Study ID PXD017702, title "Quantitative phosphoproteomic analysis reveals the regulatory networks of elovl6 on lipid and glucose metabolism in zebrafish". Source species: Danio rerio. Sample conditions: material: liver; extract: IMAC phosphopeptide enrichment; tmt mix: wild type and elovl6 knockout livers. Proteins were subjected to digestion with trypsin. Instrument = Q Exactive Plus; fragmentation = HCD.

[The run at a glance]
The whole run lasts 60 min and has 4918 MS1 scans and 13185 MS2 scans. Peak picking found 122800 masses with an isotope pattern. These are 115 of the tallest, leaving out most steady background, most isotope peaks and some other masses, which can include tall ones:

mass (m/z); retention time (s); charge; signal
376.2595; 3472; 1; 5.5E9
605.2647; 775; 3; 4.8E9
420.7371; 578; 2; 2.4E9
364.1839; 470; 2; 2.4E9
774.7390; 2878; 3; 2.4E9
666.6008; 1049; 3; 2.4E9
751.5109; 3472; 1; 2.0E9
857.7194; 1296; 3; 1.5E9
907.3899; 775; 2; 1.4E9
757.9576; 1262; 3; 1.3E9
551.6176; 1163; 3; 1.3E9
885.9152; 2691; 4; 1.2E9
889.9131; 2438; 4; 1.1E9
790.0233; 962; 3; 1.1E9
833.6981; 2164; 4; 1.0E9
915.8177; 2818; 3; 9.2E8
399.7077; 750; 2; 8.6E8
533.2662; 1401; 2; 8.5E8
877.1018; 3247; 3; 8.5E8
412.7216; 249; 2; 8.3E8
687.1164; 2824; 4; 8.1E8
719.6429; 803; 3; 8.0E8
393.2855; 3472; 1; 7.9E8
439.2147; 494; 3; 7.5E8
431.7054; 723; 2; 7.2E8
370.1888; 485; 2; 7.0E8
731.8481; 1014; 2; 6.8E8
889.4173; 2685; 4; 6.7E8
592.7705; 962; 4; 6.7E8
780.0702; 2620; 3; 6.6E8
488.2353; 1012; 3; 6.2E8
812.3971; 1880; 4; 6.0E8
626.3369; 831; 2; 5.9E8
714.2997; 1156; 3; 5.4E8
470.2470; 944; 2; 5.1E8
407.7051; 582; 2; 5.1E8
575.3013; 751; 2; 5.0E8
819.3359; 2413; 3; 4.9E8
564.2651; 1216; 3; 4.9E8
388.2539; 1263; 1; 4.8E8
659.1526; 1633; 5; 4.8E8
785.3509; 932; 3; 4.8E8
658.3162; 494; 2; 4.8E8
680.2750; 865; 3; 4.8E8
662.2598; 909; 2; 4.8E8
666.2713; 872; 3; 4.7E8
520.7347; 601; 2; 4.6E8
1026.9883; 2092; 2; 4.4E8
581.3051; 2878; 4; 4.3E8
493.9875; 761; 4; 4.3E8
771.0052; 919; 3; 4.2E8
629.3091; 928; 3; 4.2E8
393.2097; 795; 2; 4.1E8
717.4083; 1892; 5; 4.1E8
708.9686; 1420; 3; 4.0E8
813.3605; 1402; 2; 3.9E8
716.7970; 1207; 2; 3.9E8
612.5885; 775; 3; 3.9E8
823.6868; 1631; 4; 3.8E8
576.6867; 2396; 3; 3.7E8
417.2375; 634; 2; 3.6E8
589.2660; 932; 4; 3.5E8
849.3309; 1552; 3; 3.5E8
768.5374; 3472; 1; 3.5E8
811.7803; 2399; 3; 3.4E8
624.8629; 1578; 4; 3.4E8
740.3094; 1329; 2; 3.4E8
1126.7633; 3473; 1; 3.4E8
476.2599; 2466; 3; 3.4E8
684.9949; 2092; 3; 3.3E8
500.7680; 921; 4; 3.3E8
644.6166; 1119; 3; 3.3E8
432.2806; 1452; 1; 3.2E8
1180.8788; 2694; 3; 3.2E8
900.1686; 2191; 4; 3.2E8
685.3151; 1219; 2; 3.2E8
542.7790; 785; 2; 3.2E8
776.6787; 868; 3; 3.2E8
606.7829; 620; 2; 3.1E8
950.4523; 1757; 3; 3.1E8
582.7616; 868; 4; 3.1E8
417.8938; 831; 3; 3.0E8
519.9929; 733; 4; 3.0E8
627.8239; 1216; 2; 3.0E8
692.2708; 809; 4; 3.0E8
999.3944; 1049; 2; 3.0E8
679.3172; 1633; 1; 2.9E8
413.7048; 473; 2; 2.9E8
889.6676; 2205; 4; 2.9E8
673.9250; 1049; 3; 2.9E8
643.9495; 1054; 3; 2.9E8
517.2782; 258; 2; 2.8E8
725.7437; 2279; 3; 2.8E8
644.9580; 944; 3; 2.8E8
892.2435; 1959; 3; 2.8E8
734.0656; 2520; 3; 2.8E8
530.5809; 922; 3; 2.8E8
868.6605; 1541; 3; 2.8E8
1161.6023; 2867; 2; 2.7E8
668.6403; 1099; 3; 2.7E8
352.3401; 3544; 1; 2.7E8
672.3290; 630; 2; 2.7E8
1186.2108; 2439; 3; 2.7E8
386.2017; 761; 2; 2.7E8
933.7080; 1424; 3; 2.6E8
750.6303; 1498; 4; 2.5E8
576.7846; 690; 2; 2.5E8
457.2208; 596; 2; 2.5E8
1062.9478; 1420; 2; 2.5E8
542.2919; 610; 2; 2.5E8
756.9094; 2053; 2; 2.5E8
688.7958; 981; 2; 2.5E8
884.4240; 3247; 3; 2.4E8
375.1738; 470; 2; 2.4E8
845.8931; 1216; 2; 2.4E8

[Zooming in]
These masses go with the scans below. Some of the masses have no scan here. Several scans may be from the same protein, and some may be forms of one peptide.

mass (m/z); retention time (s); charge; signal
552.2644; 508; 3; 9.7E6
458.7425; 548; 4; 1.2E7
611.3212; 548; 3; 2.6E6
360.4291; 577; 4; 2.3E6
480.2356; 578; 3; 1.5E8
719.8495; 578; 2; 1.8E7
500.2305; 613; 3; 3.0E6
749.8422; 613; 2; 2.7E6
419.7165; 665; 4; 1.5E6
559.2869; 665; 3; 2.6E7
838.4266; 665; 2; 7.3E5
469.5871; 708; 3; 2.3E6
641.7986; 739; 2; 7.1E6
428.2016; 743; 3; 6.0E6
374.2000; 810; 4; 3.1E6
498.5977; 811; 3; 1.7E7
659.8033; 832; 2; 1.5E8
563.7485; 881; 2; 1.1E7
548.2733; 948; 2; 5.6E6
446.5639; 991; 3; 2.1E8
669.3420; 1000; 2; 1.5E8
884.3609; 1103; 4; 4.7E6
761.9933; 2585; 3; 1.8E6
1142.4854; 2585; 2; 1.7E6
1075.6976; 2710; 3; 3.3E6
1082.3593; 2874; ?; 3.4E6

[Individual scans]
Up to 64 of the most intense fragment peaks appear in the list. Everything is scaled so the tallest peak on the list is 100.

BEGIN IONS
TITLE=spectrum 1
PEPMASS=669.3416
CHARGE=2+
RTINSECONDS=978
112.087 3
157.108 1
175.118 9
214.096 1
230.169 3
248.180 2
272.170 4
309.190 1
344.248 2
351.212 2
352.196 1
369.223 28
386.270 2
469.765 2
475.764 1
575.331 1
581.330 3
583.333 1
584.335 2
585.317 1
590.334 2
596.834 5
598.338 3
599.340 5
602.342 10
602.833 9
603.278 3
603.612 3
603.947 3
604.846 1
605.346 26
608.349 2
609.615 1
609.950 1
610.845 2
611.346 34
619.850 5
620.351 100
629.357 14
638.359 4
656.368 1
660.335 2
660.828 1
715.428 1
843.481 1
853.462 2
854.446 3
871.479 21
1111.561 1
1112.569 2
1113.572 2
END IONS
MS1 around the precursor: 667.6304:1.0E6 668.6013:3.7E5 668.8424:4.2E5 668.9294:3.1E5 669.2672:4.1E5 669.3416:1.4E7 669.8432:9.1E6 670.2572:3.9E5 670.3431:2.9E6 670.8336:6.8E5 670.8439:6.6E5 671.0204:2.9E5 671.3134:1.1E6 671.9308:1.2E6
Fragment matches: 175.12 -> y1 +R; 272.17 -> y2 +P; 369.22 -> y3 +P; 386.27 -> b1 +(+229.16)-R; 602.34 -> b3 +TD; 715.43 -> b4 +L; 157.11 -> y1-H2O; 351.21 -> y3-H2O; 352.20 -> y3-NH3; 638.36 -> y6-H3PO4; 584.34 -> b3-H2O; 585.32 -> b3-NH3; 871.48 -> b6-H3PO4; 620.35 -> precursor-H3PO4++; 660.34 -> precursor-H2O++; 660.83 -> precursor-NH3++; 112.09 -> Imm-R-NH3; 230.17 -> whole tag
Best hit: (+229.16)-RTDLSS(+79.97)PPR
Certainty: 0.90
Alternatives: (+229.16)-RTDLS(+79.97)SPPR, 0.05
Positional isomers that this scan does not fully resolve.

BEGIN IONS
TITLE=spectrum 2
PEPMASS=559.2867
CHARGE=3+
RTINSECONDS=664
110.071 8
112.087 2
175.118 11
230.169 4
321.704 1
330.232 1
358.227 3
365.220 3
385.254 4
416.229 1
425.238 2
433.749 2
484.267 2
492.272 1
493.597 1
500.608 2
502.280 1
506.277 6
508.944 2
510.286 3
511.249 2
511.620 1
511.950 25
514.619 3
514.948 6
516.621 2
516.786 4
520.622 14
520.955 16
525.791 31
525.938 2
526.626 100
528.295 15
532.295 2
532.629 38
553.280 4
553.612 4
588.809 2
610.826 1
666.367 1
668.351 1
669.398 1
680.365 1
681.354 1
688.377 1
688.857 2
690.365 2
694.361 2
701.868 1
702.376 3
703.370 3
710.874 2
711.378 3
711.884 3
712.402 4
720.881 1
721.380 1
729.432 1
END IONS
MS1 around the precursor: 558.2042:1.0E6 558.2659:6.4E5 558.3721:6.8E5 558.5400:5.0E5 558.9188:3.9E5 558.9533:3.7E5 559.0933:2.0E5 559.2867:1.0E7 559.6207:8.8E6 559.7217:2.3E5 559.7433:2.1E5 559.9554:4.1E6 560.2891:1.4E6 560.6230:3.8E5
Fragment matches: 175.12 -> y1 +R; 385.25 -> y3 +PI; 321.70 -> y5++ +TR; 729.43 -> y6 +S; 365.22 -> y6++; 433.75 -> y7++ +H; 525.79 -> y9++ +PS; 358.23 -> b1 +(+229.16)-Q; 712.40 -> y6-NH3; 425.24 -> y7-NH3++; 516.79 -> y9-H2O++; 610.83 -> y11-H3PO4++; 528.30 -> b3-H3PO4; 702.38 -> b11-H3PO4++; 330.23 -> a1; 526.63 -> precursor-H3PO4+++; 553.28 -> precursor-H2O+++; 553.61 -> precursor-NH3+++; 110.07 -> Imm-H; 112.09 -> Imm-R-NH3; 230.17 -> whole tag
Best hit: (+229.16)-QTS(+79.97)PSHSTRPIR
Certainty: 0.90
Alternatives: (+229.16)-QT(+79.97)SPSHSTRPIR, 0.05
Positional isomers that this scan does not fully resolve.

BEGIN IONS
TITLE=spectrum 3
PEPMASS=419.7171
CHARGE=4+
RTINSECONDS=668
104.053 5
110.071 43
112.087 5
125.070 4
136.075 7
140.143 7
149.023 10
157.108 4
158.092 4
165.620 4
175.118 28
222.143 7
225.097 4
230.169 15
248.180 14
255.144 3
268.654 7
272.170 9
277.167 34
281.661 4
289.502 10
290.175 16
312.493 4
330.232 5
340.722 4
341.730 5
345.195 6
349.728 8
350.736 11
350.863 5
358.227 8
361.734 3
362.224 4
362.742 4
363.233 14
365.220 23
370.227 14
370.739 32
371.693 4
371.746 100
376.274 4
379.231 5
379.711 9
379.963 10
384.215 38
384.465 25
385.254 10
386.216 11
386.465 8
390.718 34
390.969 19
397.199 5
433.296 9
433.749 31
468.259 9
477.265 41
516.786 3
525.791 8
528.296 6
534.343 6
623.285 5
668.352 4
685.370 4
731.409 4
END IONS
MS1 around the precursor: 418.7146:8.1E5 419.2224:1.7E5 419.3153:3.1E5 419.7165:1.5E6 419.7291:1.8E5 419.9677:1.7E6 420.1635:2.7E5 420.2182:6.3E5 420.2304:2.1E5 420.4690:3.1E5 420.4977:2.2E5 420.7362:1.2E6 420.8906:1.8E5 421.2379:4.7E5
The same neutral mass as scan 2, at another charge and at about the same time. The peaks in common include that scan's b1, y1, y3, y6++, y7++ and y9++.
Fragment matches: 175.12 -> y1 +R; 385.25 -> y3 +PI; 365.22 -> y6++ +STR; 433.75 -> y7++ +H; 289.50 -> y7+++; 477.27 -> y8++ +S; 525.79 -> y9++ +P; 350.86 -> y9+++; 358.23 -> b1 +(+229.16)-Q; 157.11 -> y1-H2O; 158.09 -> y1-NH3; 468.26 -> y8-H2O++; 516.79 -> y9-H2O++; 528.30 -> b3-H3PO4; 330.23 -> a1; 110.07 -> Imm-H; 112.09 -> Imm-R-NH3; 230.17 -> whole tag
Best hit: (+229.16)-QTS(+79.97)PSHSTRPIR
Certainty: 0.55
Alternatives: (+229.16)-QTSPS(+79.97)HSTRPIR, 0.20; (+229.16)-QT(+79.97)SPSHSTRPIR, 0.20
Positional isomers that this scan does not fully resolve.

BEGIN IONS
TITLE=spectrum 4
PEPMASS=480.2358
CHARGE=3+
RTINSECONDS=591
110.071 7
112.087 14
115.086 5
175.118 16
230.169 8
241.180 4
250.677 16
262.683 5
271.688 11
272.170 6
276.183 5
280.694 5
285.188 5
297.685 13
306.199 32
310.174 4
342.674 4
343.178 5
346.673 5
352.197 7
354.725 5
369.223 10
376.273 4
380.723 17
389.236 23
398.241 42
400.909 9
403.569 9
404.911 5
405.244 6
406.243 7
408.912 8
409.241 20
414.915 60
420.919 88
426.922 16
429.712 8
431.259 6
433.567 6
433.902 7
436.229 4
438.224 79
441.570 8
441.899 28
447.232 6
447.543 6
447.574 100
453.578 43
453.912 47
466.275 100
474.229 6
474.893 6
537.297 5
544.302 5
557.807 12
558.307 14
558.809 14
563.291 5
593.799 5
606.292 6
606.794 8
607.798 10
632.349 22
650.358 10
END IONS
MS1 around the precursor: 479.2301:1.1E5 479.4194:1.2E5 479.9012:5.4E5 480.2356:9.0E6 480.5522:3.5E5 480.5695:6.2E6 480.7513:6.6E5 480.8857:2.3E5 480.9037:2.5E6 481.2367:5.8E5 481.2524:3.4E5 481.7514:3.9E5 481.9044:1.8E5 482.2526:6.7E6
Fragment matches: 175.12 -> y1 +R; 272.17 -> y2 +P; 369.22 -> y3 +P; 466.28 -> y4 +P; 271.69 -> b2++ +(+229.16)-RR; 352.20 -> y3-NH3; 632.35 -> y6-H3PO4; 262.68 -> b2-H2O++; 306.20 -> b3-H3PO4++; 346.67 -> b3-NH3++; 354.73 -> b4-H3PO4++; 438.22 -> b5-H3PO4++; 447.57 -> precursor-H3PO4+++; 474.23 -> precursor-H2O+++; 112.09 -> Imm-R-NH3; 230.17 -> whole tag
Best hit: (+229.16)-RRS(+79.97)PS(+79.97)PPPR
Certainty: 0.99
Alternatives: none in contention

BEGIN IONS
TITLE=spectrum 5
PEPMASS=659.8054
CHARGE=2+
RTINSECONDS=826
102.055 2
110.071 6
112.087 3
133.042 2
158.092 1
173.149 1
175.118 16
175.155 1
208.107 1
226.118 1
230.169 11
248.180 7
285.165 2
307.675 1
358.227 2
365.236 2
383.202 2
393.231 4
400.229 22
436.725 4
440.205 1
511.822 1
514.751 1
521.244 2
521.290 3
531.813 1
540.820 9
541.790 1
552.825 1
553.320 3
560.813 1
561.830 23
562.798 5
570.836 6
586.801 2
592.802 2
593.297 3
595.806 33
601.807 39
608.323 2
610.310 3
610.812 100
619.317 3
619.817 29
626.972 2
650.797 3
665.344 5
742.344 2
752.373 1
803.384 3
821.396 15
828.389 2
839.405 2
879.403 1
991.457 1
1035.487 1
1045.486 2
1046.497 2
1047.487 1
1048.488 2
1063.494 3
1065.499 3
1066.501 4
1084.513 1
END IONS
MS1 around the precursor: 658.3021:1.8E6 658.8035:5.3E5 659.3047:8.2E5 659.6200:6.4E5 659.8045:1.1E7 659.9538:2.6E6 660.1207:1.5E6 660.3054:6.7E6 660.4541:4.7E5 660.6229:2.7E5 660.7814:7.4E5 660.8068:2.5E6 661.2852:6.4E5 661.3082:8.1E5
Fragment matches: 175.12 -> y1 +R; 400.23 -> y3 +PQ; 393.23 -> b1 +(+229.16)-Y; 521.29 -> b3 +GA; 608.32 -> b4 +S; 665.34 -> b5 +G; 752.37 -> b6 +S; 158.09 -> y1-NH3; 285.17 -> y2-H2O; 383.20 -> y3-NH3; 828.39 -> y9-H3PO4; 821.40 -> b7-H3PO4; 1046.50 -> b9-H3PO4; 365.24 -> a1; 610.81 -> precursor-H3PO4++; 650.80 -> precursor-H2O++; 226.12 -> int. PQ; 112.09 -> Imm-R-NH3; 230.17 -> whole tag
Best hit: (+229.16)-YGASGSS(+79.97)PQR
Certainty: 0.98
Alternatives: none in contention

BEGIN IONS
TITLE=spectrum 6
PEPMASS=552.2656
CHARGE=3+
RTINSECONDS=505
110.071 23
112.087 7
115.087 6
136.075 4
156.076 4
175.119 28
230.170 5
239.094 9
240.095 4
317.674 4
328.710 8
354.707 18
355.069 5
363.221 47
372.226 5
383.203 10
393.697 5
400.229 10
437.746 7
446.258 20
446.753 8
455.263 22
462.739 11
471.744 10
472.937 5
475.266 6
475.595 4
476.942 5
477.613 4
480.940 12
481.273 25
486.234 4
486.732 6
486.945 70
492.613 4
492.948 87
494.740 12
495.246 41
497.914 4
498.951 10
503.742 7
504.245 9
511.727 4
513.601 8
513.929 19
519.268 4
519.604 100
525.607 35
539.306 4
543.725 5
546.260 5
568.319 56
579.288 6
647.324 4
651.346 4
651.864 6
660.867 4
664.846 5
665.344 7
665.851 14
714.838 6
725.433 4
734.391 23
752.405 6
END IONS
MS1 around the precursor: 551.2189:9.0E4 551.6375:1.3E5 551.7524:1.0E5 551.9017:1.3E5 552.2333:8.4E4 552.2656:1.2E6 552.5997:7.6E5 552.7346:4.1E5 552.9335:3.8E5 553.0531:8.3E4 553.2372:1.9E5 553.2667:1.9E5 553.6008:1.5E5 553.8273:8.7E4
Fragment matches: 175.12 -> y1 +R; 400.23 -> y3 +PQ; 568.32 -> y5 +PA; 328.71 -> b3++ +(+229.16)-RRN; 383.20 -> y3-NH3; 734.39 -> y7-H3PO4; 725.43 -> b4-H3PO4; 363.22 -> b4-H3PO4++; 495.25 -> b6-H3PO4++; 579.29 -> b8-H3PO4++; 519.60 -> precursor-H3PO4+++; 546.26 -> precursor-H2O+++; 112.09 -> Imm-R-NH3; 230.17 -> whole tag
Best hit: (+229.16)-RRNS(+79.97)PS(+79.97)PAPQR
Certainty: 0.55
Alternatives: none in contention

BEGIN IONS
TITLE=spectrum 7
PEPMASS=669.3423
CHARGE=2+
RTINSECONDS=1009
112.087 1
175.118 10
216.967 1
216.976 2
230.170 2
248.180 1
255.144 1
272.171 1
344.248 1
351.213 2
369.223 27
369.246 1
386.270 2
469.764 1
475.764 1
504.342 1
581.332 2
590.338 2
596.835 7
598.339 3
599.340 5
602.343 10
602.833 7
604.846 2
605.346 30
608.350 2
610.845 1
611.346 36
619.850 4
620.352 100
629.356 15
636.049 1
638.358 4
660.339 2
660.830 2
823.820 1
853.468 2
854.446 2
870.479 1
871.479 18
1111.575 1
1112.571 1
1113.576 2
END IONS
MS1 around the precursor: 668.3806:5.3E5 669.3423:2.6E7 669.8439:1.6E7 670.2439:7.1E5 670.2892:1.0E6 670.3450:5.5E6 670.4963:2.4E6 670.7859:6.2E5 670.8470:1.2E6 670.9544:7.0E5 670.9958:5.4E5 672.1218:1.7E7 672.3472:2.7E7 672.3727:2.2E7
Same precursor as scan 1. Shared peaks include scan 1's b1, b3, y1, y2 and y3.
Fragment matches: 175.12 -> y1 +R; 272.17 -> y2 +P; 369.22 -> y3 +P; 386.27 -> b1 +(+229.16)-R; 602.34 -> b3 +TD; 255.14 -> y2-NH3; 351.21 -> y3-H2O; 638.36 -> y6-H3PO4; 871.48 -> b6-H3PO4; 620.35 -> precursor-H3PO4++; 660.34 -> precursor-H2O++; 660.83 -> precursor-NH3++; 112.09 -> Imm-R-NH3; 230.17 -> whole tag
Best hit: (+229.16)-RTDLSS(+79.97)PPR
Certainty: 0.90
Alternatives: (+229.16)-RTDLS(+79.97)SPPR, 0.10
Positional isomers that this scan does not fully resolve.

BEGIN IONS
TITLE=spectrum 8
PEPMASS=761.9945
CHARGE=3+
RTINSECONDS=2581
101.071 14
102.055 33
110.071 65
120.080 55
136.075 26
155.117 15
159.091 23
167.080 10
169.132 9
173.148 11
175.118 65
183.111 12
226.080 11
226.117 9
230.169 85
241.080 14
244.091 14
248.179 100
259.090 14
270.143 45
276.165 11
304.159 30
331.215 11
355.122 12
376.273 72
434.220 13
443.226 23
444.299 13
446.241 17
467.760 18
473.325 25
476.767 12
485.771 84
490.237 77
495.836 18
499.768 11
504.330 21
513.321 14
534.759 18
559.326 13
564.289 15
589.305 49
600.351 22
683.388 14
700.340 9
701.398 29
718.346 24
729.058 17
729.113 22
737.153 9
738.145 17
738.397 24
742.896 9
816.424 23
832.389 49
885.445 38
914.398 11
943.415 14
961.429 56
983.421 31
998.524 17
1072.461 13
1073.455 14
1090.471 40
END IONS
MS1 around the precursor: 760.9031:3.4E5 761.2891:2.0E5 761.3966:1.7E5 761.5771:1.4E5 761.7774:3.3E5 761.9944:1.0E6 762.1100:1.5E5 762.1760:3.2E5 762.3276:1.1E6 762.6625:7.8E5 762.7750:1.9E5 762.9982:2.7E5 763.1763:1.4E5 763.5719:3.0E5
Fragment matches: 175.12 -> y1 +R; 304.16 -> y2 +E; 490.24 -> y3 +W; 589.31 -> y4 +V; 718.35 -> y5 +E; 832.39 -> y6 +N; 961.43 -> y7 +E; 1090.47 -> y8 +E; 331.22 -> b1 +(+229.16)-T; 444.30 -> b2 +L; 914.40 -> b6; 700.34 -> y5-H2O; 943.42 -> y7-H2O; 1072.46 -> y8-H2O; 1073.46 -> y8-NH3; 513.32 -> b3-H3PO4; 600.35 -> b4-H3PO4; 701.40 -> b5-H3PO4; 816.42 -> b6-H3PO4; 983.42 -> b7-H3PO4; 102.06 -> Imm-E; 159.09 -> Imm-W; 230.17 -> whole tag
Best hit: (+229.16)-TLS(+79.97)STDS(+79.97)LEENEVWER
Certainty: 0.75
Alternatives: (+229.16)-TLSS(+79.97)TDS(+79.97)LEENEVWER, 0.20
Positional isomers that this scan does not fully resolve.

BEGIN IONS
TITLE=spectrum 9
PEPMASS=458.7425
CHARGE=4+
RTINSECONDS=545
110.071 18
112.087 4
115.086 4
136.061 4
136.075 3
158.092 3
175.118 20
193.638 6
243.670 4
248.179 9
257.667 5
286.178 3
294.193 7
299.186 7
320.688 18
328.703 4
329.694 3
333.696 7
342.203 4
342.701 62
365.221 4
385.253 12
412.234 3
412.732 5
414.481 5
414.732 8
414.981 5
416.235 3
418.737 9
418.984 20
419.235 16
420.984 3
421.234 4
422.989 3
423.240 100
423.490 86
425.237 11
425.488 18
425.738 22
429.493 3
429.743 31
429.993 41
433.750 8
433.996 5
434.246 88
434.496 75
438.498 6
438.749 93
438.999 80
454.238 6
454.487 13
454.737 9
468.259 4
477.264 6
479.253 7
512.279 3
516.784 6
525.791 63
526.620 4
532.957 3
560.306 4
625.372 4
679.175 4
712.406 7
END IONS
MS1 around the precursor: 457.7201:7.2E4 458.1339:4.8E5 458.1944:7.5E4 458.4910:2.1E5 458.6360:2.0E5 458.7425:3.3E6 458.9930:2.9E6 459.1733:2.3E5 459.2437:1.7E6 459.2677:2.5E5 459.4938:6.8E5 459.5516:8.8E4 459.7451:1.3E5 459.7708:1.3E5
Compared with scan 2, the neutral mass is about 156.10 Da heavier. The peaks in common include scan 2's y1, y3, y6++, y7++ and y9++.
Fragment matches: 175.12 -> y1 +R; 385.25 -> y3 +PI; 365.22 -> y6++ +STR; 433.75 -> y7++ +H; 477.26 -> y8++ +S; 525.79 -> y9++ +P; 193.64 -> b1++ +(+229.16)-R; 257.67 -> b2++ +Q; 158.09 -> y1-NH3; 625.37 -> y5-NH3; 712.41 -> y6-NH3; 425.24 -> y7-NH3++; 468.26 -> y8-H2O++; 516.78 -> y9-H2O++; 560.31 -> y10-H3PO4++; 299.19 -> b3-H2O++; 342.70 -> b4-H3PO4++; 434.25 -> precursor-H3PO4++++; 454.24 -> precursor-H2O++++; 454.49 -> precursor-NH3++++; 110.07 -> Imm-H; 112.09 -> Imm-R-NH3; 434.50 -> precursor-H3PO4++++ isotope; 454.74 -> precursor-NH3++++ isotope
Best hit: (+229.16)-RQTS(+79.97)PSHSTRPIR
Certainty: 0.85
Alternatives: (+229.16)-RQT(+79.97)SPSHSTRPIR, 0.10
Positional isomers that this scan does not fully resolve.

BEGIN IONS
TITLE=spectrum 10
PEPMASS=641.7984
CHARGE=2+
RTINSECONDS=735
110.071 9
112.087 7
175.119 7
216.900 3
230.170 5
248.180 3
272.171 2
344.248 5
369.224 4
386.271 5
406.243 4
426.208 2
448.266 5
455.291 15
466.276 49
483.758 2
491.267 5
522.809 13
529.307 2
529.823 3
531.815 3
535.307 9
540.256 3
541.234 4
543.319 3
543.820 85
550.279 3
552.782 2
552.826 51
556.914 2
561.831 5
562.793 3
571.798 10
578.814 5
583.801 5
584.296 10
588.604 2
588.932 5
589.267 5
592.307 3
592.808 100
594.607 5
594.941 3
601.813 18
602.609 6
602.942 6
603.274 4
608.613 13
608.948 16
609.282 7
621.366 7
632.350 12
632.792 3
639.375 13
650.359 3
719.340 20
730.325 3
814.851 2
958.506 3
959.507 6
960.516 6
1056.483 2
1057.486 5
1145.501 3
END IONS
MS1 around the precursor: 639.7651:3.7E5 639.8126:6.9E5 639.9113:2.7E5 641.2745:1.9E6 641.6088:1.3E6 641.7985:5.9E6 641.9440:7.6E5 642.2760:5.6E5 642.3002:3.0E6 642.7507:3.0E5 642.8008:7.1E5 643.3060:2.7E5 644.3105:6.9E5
Relative to scan 4, this peptide measures about 156.10 Da lighter. Recurring here: that scan's y1, y2, y3 and y4.
Fragment matches: 175.12 -> y1 +R; 272.17 -> y2 +P; 369.22 -> y3 +P; 466.28 -> y4 +P; 730.33 -> y6 +PS(+79.97); 386.27 -> b1 +(+229.16)-R; 448.27 -> y4-H2O; 632.35 -> y6-H3PO4; 455.29 -> b2-H3PO4; 719.34 -> b4-H3PO4; 592.81 -> precursor-H3PO4++; 632.79 -> precursor-H2O++; 112.09 -> Imm-R-NH3; 230.17 -> whole tag
Best hit: (+229.16)-RS(+79.97)PS(+79.97)PPPR
Certainty: 0.99
Alternatives: none in contention

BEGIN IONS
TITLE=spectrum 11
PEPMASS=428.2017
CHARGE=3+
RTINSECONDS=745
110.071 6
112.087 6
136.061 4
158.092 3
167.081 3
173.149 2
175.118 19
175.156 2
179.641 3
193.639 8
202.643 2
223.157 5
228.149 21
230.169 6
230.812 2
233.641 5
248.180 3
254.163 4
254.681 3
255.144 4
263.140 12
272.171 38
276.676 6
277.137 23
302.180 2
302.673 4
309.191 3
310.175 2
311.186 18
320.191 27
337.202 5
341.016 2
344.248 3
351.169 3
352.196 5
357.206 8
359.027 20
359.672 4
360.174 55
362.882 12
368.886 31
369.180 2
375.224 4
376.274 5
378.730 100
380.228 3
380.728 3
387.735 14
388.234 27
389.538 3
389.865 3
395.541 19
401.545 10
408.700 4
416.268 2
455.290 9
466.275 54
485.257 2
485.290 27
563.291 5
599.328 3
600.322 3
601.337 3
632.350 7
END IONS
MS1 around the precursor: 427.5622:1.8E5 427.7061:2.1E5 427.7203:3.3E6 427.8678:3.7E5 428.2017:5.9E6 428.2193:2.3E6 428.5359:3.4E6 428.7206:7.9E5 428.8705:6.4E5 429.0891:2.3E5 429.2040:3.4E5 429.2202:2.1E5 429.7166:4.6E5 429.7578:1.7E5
Same neutral mass as scan 10, in a different charge state and at about the same time. Shared peaks include that scan's y1, y2 and y4.
Fragment matches: 175.12 -> y1 +R; 272.17 -> y2 +P; 466.28 -> y4 +PP; 233.64 -> y4++; 193.64 -> b1++ +(+229.16)-R; 277.14 -> b2++ +S(+79.97); 158.09 -> y1-NH3; 255.14 -> y2-NH3; 352.20 -> y3-NH3; 632.35 -> y6-H3PO4; 455.29 -> b2-H3PO4; 228.15 -> b2-H3PO4++; 276.68 -> b3-H3PO4++; 360.17 -> b4-H3PO4++; 408.70 -> b5-H3PO4++; 395.54 -> precursor-H3PO4+++; 112.09 -> Imm-R-NH3; 230.17 -> whole tag
Best hit: (+229.16)-RS(+79.97)PS(+79.97)PPPR
Certainty: 0.99
Alternatives: none in contention

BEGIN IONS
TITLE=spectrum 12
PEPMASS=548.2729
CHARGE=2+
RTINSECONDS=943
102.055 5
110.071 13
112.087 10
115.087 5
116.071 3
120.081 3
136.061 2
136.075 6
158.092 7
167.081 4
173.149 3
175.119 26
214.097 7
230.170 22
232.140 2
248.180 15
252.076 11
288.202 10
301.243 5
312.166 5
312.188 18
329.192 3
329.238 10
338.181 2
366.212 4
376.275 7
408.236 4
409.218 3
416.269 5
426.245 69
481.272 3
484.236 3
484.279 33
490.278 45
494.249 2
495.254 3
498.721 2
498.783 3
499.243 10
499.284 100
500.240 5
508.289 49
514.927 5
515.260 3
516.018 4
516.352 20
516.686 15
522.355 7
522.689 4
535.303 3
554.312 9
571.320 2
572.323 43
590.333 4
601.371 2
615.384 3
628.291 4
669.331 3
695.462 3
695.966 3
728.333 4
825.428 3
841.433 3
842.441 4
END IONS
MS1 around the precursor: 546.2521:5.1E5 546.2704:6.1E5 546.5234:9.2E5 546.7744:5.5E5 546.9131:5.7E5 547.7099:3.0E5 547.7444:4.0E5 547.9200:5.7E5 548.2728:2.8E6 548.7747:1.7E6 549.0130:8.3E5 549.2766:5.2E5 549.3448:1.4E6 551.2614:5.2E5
Fragment matches: 175.12 -> y1 +R; 232.14 -> y2 +G; 329.19 -> y3 +P; 426.25 -> y4 +P; 329.24 -> b1 +(+229.16)-V; 416.27 -> b2 +S; 158.09 -> y1-NH3; 312.17 -> y3-NH3; 408.24 -> y4-H2O; 409.22 -> y4-NH3; 669.33 -> y7-H3PO4; 572.32 -> b4-H3PO4; 301.24 -> a1; 499.28 -> precursor-H3PO4++; 112.09 -> Imm-R-NH3; 230.17 -> whole tag
Best hit: (+229.16)-VSSS(+79.97)PPGR
Certainty: 0.85
Alternatives: (+229.16)-VSS(+79.97)SPPGR, 0.10
Positional isomers that this scan does not fully resolve.

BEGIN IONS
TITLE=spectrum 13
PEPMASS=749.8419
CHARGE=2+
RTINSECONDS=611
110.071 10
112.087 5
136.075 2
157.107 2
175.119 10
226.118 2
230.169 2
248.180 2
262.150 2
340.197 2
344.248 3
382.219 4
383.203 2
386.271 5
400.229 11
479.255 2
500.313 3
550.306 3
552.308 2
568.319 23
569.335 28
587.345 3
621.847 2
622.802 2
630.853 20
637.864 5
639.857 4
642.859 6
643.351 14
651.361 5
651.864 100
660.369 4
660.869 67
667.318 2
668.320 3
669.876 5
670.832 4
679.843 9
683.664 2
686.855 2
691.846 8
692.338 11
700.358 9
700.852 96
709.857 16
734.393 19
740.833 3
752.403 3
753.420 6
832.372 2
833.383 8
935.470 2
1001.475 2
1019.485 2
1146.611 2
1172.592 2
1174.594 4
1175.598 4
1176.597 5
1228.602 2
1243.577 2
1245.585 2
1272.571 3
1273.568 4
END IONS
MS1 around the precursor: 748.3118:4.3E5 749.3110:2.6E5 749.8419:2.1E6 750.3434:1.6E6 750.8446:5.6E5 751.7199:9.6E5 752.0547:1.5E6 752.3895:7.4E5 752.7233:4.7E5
Fragment matches: 175.12 -> y1 +R; 400.23 -> y3 +PQ; 568.32 -> y5 +PA; 832.37 -> y7 +PS(+79.97); 386.27 -> b1 +(+229.16)-R; 500.31 -> b2 +N; 667.32 -> b3 +S(+79.97); 157.11 -> y1-H2O; 382.22 -> y3-H2O; 383.20 -> y3-NH3; 734.39 -> y7-H3PO4; 569.34 -> b3-H3PO4; 833.38 -> b5-H3PO4; 1001.48 -> b7-H3PO4; 700.85 -> precursor-H3PO4++; 740.83 -> precursor-H2O++; 112.09 -> Imm-R-NH3; 230.17 -> whole tag
Best hit: (+229.16)-RNS(+79.97)PS(+79.97)PAPQR
Certainty: 0.99
Alternatives: none in contention

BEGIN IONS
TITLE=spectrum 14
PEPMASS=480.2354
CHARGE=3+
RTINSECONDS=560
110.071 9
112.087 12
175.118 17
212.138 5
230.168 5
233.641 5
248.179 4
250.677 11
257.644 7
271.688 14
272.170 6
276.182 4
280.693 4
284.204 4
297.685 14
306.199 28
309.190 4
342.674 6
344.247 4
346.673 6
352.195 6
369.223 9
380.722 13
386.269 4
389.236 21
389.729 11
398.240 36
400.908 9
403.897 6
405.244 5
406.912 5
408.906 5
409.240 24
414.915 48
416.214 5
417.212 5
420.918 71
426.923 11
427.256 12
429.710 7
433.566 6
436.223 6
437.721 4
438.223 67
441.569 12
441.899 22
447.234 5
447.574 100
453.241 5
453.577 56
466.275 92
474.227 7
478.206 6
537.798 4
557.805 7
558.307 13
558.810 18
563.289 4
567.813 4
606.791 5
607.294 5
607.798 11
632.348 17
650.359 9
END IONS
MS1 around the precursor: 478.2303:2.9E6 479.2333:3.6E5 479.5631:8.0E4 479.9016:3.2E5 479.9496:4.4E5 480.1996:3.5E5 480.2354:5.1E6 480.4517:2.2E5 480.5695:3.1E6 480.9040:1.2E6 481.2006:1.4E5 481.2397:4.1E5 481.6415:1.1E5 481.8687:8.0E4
The same precursor as scan 4. The peaks in common include that scan's b2++, y1, y2, y3 and y4.
Fragment matches: 175.12 -> y1 +R; 272.17 -> y2 +P; 369.22 -> y3 +P; 466.28 -> y4 +P; 233.64 -> y4++; 386.27 -> b1 +(+229.16)-R; 271.69 -> b2++ +R; 352.20 -> y3-NH3; 632.35 -> y6-H3PO4; 306.20 -> b3-H3PO4++; 346.67 -> b3-NH3++; 438.22 -> b5-H3PO4++; 478.21 -> b5-H2O++; 447.57 -> precursor-H3PO4+++; 474.23 -> precursor-H2O+++; 112.09 -> Imm-R-NH3; 230.17 -> whole tag
Best hit: (+229.16)-RRS(+79.97)PS(+79.97)PPPR
Certainty: 0.99
Alternatives: none in contention

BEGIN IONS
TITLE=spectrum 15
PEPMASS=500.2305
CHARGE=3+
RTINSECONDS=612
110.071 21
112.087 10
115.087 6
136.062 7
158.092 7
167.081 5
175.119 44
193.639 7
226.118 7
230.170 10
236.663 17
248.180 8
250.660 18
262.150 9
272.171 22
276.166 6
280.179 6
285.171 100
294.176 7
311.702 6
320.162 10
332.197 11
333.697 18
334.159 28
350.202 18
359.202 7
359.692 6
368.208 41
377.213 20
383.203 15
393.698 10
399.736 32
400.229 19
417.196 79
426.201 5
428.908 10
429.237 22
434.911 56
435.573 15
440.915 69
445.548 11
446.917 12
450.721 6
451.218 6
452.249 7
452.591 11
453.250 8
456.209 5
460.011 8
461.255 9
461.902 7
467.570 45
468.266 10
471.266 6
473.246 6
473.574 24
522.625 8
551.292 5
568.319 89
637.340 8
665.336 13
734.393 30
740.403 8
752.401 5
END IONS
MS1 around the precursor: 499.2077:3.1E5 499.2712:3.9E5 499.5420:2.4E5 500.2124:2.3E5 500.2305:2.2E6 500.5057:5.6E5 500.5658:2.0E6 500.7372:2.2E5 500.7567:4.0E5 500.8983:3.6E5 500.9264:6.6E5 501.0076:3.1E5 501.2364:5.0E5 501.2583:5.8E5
Same neutral mass as scan 13, at another charge and at about the same time. The peaks in common include scan 13's y1, y3 and y5.
Fragment matches: 175.12 -> y1 +R; 400.23 -> y3 +PQ; 471.27 -> y4 +A; 568.32 -> y5 +P; 193.64 -> b1++ +(+229.16)-R; 250.66 -> b2++ +N; 334.16 -> b3++ +S(+79.97); 158.09 -> y1-NH3; 383.20 -> y3-NH3; 551.29 -> y5-NH3; 637.34 -> y6-H3PO4; 734.39 -> y7-H3PO4; 285.17 -> b3-H3PO4++; 333.70 -> b4-H3PO4++; 417.20 -> b5-H3PO4++; 467.57 -> precursor-H3PO4+++; 226.12 -> int. PQ; 112.09 -> Imm-R-NH3; 230.17 -> whole tag
Best hit: (+229.16)-RNS(+79.97)PS(+79.97)PAPQR
Certainty: 0.99
Alternatives: none in contention

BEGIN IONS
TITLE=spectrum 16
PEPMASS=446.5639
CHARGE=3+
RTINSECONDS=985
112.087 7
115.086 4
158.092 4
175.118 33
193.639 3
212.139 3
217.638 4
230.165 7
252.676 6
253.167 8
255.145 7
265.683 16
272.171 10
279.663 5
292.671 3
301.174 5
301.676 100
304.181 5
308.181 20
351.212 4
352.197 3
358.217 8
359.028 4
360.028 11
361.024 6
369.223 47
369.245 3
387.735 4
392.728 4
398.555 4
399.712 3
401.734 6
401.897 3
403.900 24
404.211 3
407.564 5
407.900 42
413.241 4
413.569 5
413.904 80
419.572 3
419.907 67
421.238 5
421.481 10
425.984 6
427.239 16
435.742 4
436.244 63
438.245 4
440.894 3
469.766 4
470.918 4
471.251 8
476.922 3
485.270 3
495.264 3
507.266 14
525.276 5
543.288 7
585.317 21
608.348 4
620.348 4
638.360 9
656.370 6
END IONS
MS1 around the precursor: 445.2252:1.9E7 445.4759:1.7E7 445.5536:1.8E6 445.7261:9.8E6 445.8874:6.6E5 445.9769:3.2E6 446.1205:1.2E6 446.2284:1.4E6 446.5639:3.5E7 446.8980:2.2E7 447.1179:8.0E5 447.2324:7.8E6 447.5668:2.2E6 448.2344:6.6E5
Same neutral mass as scan 7, at another charge and at about the same time. Recurring here: scan 7's y1, y2 and y3.
Fragment matches: 175.12 -> y1 +R; 272.17 -> y2 +P; 369.22 -> y3 +P; 193.64 -> b1++ +(+229.16)-R; 301.68 -> b3++ +TD; 358.22 -> b4++ +L; 401.73 -> b5++ +S; 158.09 -> y1-NH3; 255.15 -> y2-NH3; 351.21 -> y3-H2O; 352.20 -> y3-NH3; 438.25 -> y4-H3PO4; 525.28 -> y5-H3PO4; 638.36 -> y6-H3PO4; 585.32 -> b3-NH3; 292.67 -> b3-H2O++; 392.73 -> b5-H2O++; 436.24 -> b6-H3PO4++; 413.90 -> precursor-H3PO4+++; 112.09 -> Imm-R-NH3
Best hit: (+229.16)-RTDLSS(+79.97)PPR
Certainty: 0.90
Alternatives: (+229.16)-RTDLS(+79.97)SPPR, 0.10
Positional isomers that this scan does not fully resolve.

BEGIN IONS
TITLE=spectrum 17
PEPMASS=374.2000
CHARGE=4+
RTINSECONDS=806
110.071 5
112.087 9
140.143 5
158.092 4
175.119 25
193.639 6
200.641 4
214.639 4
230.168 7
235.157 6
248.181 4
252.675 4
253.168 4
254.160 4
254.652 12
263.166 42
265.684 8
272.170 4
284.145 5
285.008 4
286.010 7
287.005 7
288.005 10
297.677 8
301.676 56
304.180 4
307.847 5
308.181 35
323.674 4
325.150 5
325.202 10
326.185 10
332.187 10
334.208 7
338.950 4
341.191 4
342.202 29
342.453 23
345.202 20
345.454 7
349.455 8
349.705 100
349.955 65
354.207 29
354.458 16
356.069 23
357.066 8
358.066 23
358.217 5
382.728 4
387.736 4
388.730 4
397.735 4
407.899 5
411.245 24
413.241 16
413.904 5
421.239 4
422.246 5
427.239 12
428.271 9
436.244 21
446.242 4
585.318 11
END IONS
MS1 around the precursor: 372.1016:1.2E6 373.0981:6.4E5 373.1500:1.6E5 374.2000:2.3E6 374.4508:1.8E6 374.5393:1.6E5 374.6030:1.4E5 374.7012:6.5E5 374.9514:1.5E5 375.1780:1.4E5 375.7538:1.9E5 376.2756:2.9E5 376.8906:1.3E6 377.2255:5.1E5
Compared with scan 16, this peptide measures about 156.10 Da heavier. The peaks in common include scan 16's b1++, b3++, b4++ and y1. Moved by the same mass: that scan's y2 to 428.27 (y3 here).
Fragment matches: 175.12 -> y1 +R; 428.27 -> y3 +PR; 214.64 -> y3++; 263.17 -> y4++ +P; 193.64 -> b1++ +(+229.16)-R; 301.68 -> b3++ +TD; 358.22 -> b4++ +L; 158.09 -> y1-NH3; 411.25 -> y3-NH3; 254.65 -> y4-NH3++; 297.68 -> y5-H3PO4++; 341.19 -> y6-H3PO4++; 397.74 -> y7-H3PO4++; 235.16 -> b2-H2O++; 585.32 -> b3-NH3; 436.24 -> b6-H3PO4++; 349.71 -> precursor-H3PO4++++; 254.16 -> int. PR; 112.09 -> Imm-R-NH3; 230.17 -> whole tag; 349.96 -> precursor-H3PO4++++ isotope
Best hit: (+229.16)-RTDLSS(+79.97)PPRR
Certainty: 0.95
Alternatives: none in contention

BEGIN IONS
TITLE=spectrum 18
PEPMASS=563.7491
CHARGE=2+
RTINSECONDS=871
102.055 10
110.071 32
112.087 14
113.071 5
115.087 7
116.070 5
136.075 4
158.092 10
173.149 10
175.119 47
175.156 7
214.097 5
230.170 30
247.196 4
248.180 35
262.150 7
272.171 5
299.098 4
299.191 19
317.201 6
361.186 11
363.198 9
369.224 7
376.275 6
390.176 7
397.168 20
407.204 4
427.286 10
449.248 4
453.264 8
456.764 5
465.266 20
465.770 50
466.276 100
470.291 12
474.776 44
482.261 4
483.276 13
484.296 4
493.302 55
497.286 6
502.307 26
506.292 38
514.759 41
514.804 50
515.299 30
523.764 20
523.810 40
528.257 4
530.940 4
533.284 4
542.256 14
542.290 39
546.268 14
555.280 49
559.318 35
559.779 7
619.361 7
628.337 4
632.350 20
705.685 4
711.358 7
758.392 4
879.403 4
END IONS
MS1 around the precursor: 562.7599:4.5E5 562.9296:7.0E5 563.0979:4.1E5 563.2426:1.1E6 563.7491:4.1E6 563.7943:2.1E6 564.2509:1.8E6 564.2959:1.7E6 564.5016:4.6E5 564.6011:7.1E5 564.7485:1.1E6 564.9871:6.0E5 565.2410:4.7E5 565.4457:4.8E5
Relative to scan 10, this peptide measures about 156.10 Da lighter. Shared peaks include that scan's y1, y2, y3 and y4.
Fragment matches: 175.12 -> y1 +R; 272.17 -> y2 +P; 369.22 -> y3 +P; 466.28 -> y4 +P; 397.17 -> b1 +(+229.16)-S(+79.97); 158.09 -> y1-NH3; 449.25 -> y4-NH3; 632.35 -> y6-H3PO4; 514.76 -> precursor-H3PO4++; 112.09 -> Imm-R-NH3; 230.17 -> whole tag
Best hit: (+229.16)-S(+79.97)PS(+79.97)PPPR
Certainty: 0.99
Alternatives: none in contention

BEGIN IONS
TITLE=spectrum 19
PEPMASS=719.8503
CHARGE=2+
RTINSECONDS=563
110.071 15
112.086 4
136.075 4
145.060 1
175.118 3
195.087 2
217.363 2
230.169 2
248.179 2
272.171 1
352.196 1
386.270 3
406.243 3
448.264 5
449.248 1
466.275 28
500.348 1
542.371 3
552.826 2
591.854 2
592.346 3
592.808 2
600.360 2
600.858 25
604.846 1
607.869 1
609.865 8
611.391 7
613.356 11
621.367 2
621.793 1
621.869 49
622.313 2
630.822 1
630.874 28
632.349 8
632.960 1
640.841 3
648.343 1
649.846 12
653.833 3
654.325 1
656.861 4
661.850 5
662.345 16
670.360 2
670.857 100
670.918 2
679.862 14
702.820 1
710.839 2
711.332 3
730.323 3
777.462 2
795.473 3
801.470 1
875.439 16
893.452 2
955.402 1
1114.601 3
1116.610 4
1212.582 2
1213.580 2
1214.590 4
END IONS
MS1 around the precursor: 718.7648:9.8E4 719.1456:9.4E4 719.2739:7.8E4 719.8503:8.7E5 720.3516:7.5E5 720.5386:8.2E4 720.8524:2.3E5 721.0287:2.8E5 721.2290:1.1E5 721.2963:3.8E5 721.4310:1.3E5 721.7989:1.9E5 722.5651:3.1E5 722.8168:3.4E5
The same neutral mass as scan 4, in a different charge state and at about the same time. Shared peaks include scan 4's y1, y2 and y4.
Fragment matches: 175.12 -> y1 +R; 272.17 -> y2 +P; 466.28 -> y4 +PP; 730.32 -> y6 +PS(+79.97); 386.27 -> b1 +(+229.16)-R; 542.37 -> b2 +R; 352.20 -> y3-NH3; 448.26 -> y4-H2O; 449.25 -> y4-NH3; 632.35 -> y6-H3PO4; 611.39 -> b3-H3PO4; 875.44 -> b5-H3PO4; 955.40 -> b5-H2O; 670.86 -> precursor-H3PO4++; 710.84 -> precursor-H2O++; 711.33 -> precursor-NH3++; 112.09 -> Imm-R-NH3; 230.17 -> whole tag
Best hit: (+229.16)-RRS(+79.97)PS(+79.97)PPPR
Certainty: 0.99
Alternatives: none in contention

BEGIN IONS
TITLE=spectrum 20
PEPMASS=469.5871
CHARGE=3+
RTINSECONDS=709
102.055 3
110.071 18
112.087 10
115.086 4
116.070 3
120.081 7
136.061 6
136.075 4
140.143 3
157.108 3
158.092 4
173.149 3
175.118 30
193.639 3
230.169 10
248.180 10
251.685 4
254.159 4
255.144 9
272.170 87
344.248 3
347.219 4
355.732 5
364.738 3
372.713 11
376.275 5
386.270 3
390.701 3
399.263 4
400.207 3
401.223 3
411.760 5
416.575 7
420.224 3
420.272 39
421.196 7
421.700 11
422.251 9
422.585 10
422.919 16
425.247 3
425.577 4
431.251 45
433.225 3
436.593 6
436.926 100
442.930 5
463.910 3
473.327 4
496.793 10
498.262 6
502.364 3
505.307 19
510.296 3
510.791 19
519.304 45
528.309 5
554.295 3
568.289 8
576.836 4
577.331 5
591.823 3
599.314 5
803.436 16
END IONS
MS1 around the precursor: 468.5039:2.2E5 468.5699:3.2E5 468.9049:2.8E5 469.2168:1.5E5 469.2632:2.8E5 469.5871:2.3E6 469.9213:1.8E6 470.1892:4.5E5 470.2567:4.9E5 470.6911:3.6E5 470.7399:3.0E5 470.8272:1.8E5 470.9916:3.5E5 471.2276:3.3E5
Fragment matches: 175.12 -> y1 +R; 272.17 -> y2 +P; 498.26 -> y4 +PE; 599.31 -> y5 +T; 386.27 -> b1 +(+229.16)-R; 193.64 -> b1++; 568.29 -> b7++; 157.11 -> y1-H2O; 158.09 -> y1-NH3; 254.16 -> y2-H2O; 255.14 -> y2-NH3; 355.73 -> b4-H3PO4++; 519.30 -> b7-H3PO4++; 436.93 -> precursor-H3PO4+++; 463.91 -> precursor-NH3+++; 102.06 -> Imm-E; 112.09 -> Imm-R-NH3; 230.17 -> whole tag
Best hit: (+229.16)-RVS(+79.97)RTPEPR
Certainty: 0.90
Alternatives: (+229.16)-RVSRT(+79.97)PEPR, 0.10
Positional isomers that this scan does not fully resolve.

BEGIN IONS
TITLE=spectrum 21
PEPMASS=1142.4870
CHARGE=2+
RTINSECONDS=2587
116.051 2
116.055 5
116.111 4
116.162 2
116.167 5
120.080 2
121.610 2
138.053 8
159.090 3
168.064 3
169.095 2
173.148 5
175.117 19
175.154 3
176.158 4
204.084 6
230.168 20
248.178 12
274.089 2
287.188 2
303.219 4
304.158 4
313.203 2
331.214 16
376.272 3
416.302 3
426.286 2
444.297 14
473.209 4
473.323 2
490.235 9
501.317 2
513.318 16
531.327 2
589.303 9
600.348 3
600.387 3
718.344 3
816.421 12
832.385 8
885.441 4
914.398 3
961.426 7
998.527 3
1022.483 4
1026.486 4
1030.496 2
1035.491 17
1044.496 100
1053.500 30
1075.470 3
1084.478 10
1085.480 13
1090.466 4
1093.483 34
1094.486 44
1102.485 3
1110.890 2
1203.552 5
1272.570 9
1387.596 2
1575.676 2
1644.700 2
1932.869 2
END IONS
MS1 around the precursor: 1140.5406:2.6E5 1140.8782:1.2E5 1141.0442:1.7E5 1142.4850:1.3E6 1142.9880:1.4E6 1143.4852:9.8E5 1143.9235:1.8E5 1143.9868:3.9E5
Fragment matches: 175.12 -> y1 +R; 304.16 -> y2 +E; 490.24 -> y3 +W; 589.30 -> y4 +V; 718.34 -> y5 +E; 832.39 -> y6 +N; 961.43 -> y7 +E; 1090.47 -> y8 +E; 1203.55 -> y9 +L; 331.21 -> b1 +(+229.16)-T; 444.30 -> b2 +L; 914.40 -> b6; 473.21 -> y3-NH3; 1272.57 -> y10-H3PO4; 1387.60 -> y11-H3PO4; 1575.68 -> y13-H3PO4; 426.29 -> b2-H2O; 513.32 -> b3-H3PO4; 600.35 -> b4-H3PO4; 816.42 -> b6-H3PO4; 303.22 -> a1; 416.30 -> a2; 1093.48 -> precursor-H3PO4++; 159.09 -> Imm-W; 230.17 -> whole tag
Best hit: (+229.16)-TLS(+79.97)STDS(+79.97)LEENEVWER
Certainty: 0.70
Alternatives: (+229.16)-TLSS(+79.97)TDS(+79.97)LEENEVWER, 0.25
Positional isomers that this scan does not fully resolve.

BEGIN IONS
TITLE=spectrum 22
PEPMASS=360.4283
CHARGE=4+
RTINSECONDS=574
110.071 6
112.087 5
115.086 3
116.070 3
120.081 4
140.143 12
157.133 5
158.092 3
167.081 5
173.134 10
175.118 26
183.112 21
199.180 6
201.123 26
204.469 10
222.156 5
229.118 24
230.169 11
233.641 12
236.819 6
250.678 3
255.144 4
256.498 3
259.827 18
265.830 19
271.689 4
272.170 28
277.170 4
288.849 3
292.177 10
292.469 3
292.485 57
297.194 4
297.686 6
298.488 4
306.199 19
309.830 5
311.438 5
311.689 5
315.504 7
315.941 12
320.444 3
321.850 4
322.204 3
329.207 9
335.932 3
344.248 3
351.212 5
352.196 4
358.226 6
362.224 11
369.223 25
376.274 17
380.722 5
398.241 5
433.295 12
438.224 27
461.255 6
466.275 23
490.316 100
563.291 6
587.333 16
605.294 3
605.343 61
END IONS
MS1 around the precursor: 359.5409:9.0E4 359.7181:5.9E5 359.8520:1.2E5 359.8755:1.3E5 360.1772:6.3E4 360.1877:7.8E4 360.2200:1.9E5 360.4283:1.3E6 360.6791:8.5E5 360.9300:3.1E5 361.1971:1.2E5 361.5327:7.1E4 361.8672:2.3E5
Same neutral mass as scan 14, at another charge and at about the same time. The peaks in common include that scan's b2++, y1, y2, y3, y4 and y4++.
Fragment matches: 175.12 -> y1 +R; 272.17 -> y2 +P; 369.22 -> y3 +P; 466.28 -> y4 +P; 233.64 -> y4++; 271.69 -> b2++ +(+229.16)-RR; 158.09 -> y1-NH3; 255.14 -> y2-NH3; 351.21 -> y3-H2O; 352.20 -> y3-NH3; 306.20 -> b3-H3PO4++; 438.22 -> b5-H3PO4++; 335.93 -> precursor-H3PO4++++; 112.09 -> Imm-R-NH3; 230.17 -> whole tag
Best hit: (+229.16)-RRS(+79.97)PS(+79.97)PPPR
Certainty: 0.99
Alternatives: none in contention

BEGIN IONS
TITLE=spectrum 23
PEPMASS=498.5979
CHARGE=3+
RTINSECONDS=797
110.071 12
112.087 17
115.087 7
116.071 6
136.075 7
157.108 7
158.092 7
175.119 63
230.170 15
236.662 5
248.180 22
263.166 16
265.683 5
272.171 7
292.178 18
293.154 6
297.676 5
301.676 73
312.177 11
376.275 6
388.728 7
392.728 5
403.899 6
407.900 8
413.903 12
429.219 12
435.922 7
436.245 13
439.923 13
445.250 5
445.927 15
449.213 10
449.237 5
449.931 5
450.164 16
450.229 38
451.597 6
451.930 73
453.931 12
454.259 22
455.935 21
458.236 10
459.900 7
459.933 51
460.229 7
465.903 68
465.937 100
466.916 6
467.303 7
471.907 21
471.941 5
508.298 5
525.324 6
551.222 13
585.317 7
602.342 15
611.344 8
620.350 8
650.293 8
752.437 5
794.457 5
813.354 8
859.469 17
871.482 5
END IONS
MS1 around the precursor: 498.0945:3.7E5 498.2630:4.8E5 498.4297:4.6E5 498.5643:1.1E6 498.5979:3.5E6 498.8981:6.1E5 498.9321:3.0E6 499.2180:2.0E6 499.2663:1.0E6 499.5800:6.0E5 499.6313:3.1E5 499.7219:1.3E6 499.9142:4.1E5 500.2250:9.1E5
The same neutral mass as scan 17, at another charge and at about the same time. The peaks in common include scan 17's b3++, y1 and y4++.
Fragment matches: 175.12 -> y1 +R; 525.32 -> y4 +PPR; 263.17 -> y4++; 602.34 -> b3 +(+229.16)-RTD; 301.68 -> b3++; 157.11 -> y1-H2O; 158.09 -> y1-NH3; 508.30 -> y4-NH3; 297.68 -> y5-H3PO4++; 794.46 -> y7-H3PO4; 585.32 -> b3-NH3; 392.73 -> b5-H2O++; 871.48 -> b6-H3PO4; 436.25 -> b6-H3PO4++; 611.34 -> b9-H3PO4++; 465.94 -> precursor-H3PO4+++; 112.09 -> Imm-R-NH3; 230.17 -> whole tag
Best hit: (+229.16)-RTDLSS(+79.97)PPRR
Certainty: 0.80
Alternatives: (+229.16)-RTDLS(+79.97)SPPRR, 0.10
Positional isomers that this scan does not fully resolve.

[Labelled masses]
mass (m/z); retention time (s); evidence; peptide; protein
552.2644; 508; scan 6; (+229.16)-RRNS(+79.97)PS(+79.97)PAPQR (uncertain); srrm1, if the peptide is right
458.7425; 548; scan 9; (+229.16)-RQTS(+79.97)PSHSTRPIR (site uncertain); srrm1
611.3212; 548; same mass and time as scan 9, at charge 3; (+229.16)-RQTS(+79.97)PSHSTRPIR (site uncertain); srrm1
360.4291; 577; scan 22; (+229.16)-RRS(+79.97)PS(+79.97)PPPR; srrm1
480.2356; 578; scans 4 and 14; (+229.16)-RRS(+79.97)PS(+79.97)PPPR; srrm1
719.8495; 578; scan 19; (+229.16)-RRS(+79.97)PS(+79.97)PPPR; srrm1
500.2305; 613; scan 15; (+229.16)-RNS(+79.97)PS(+79.97)PAPQR; srrm1
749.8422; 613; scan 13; (+229.16)-RNS(+79.97)PS(+79.97)PAPQR; srrm1
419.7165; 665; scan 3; (+229.16)-QTS(+79.97)PSHSTRPIR (site uncertain); srrm1
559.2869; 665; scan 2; (+229.16)-QTS(+79.97)PSHSTRPIR (site uncertain); srrm1
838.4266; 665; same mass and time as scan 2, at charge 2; (+229.16)-QTS(+79.97)PSHSTRPIR (site uncertain); srrm1
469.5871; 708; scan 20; (+229.16)-RVS(+79.97)RTPEPR (site uncertain); srrm1
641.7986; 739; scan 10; (+229.16)-RS(+79.97)PS(+79.97)PPPR; srrm1
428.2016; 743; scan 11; (+229.16)-RS(+79.97)PS(+79.97)PPPR; srrm1
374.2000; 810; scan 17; (+229.16)-RTDLSS(+79.97)PPRR; srrm1
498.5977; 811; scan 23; (+229.16)-RTDLSS(+79.97)PPRR (site uncertain); srrm1
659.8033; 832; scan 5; (+229.16)-YGASGSS(+79.97)PQR; srrm1
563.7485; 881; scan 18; (+229.16)-S(+79.97)PS(+79.97)PPPR; srrm1
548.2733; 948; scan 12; (+229.16)-VSSS(+79.97)PPGR (site uncertain); srrm1
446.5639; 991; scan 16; (+229.16)-RTDLSS(+79.97)PPR (site uncertain); srrm1
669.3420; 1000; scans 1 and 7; (+229.16)-RTDLSS(+79.97)PPR (site uncertain); srrm1
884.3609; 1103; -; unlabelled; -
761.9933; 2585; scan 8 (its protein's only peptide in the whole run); (+229.16)-TLS(+79.97)STDS(+79.97)LEENEVWER (site uncertain); smg6 (rests on one peptide)
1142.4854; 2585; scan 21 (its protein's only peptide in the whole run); (+229.16)-TLS(+79.97)STDS(+79.97)LEENEVWER (site uncertain); smg6 (rests on one peptide)
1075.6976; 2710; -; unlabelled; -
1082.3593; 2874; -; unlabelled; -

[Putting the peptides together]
- Scans 1, 2, 3, 4, 5, 7, 9, 10, 11, 12, 13, 14, 15, 16, 17, 18, 19, 20, 22 and 23: 11 peptides of Serine/arginine repetitive matrix protein 1 (srrm1, Q6PEG8). These scans cover residues 371-380, 518-526, 645-654, 731-748 and 751-772 of its 896 residues. Scan 6 may belong here too.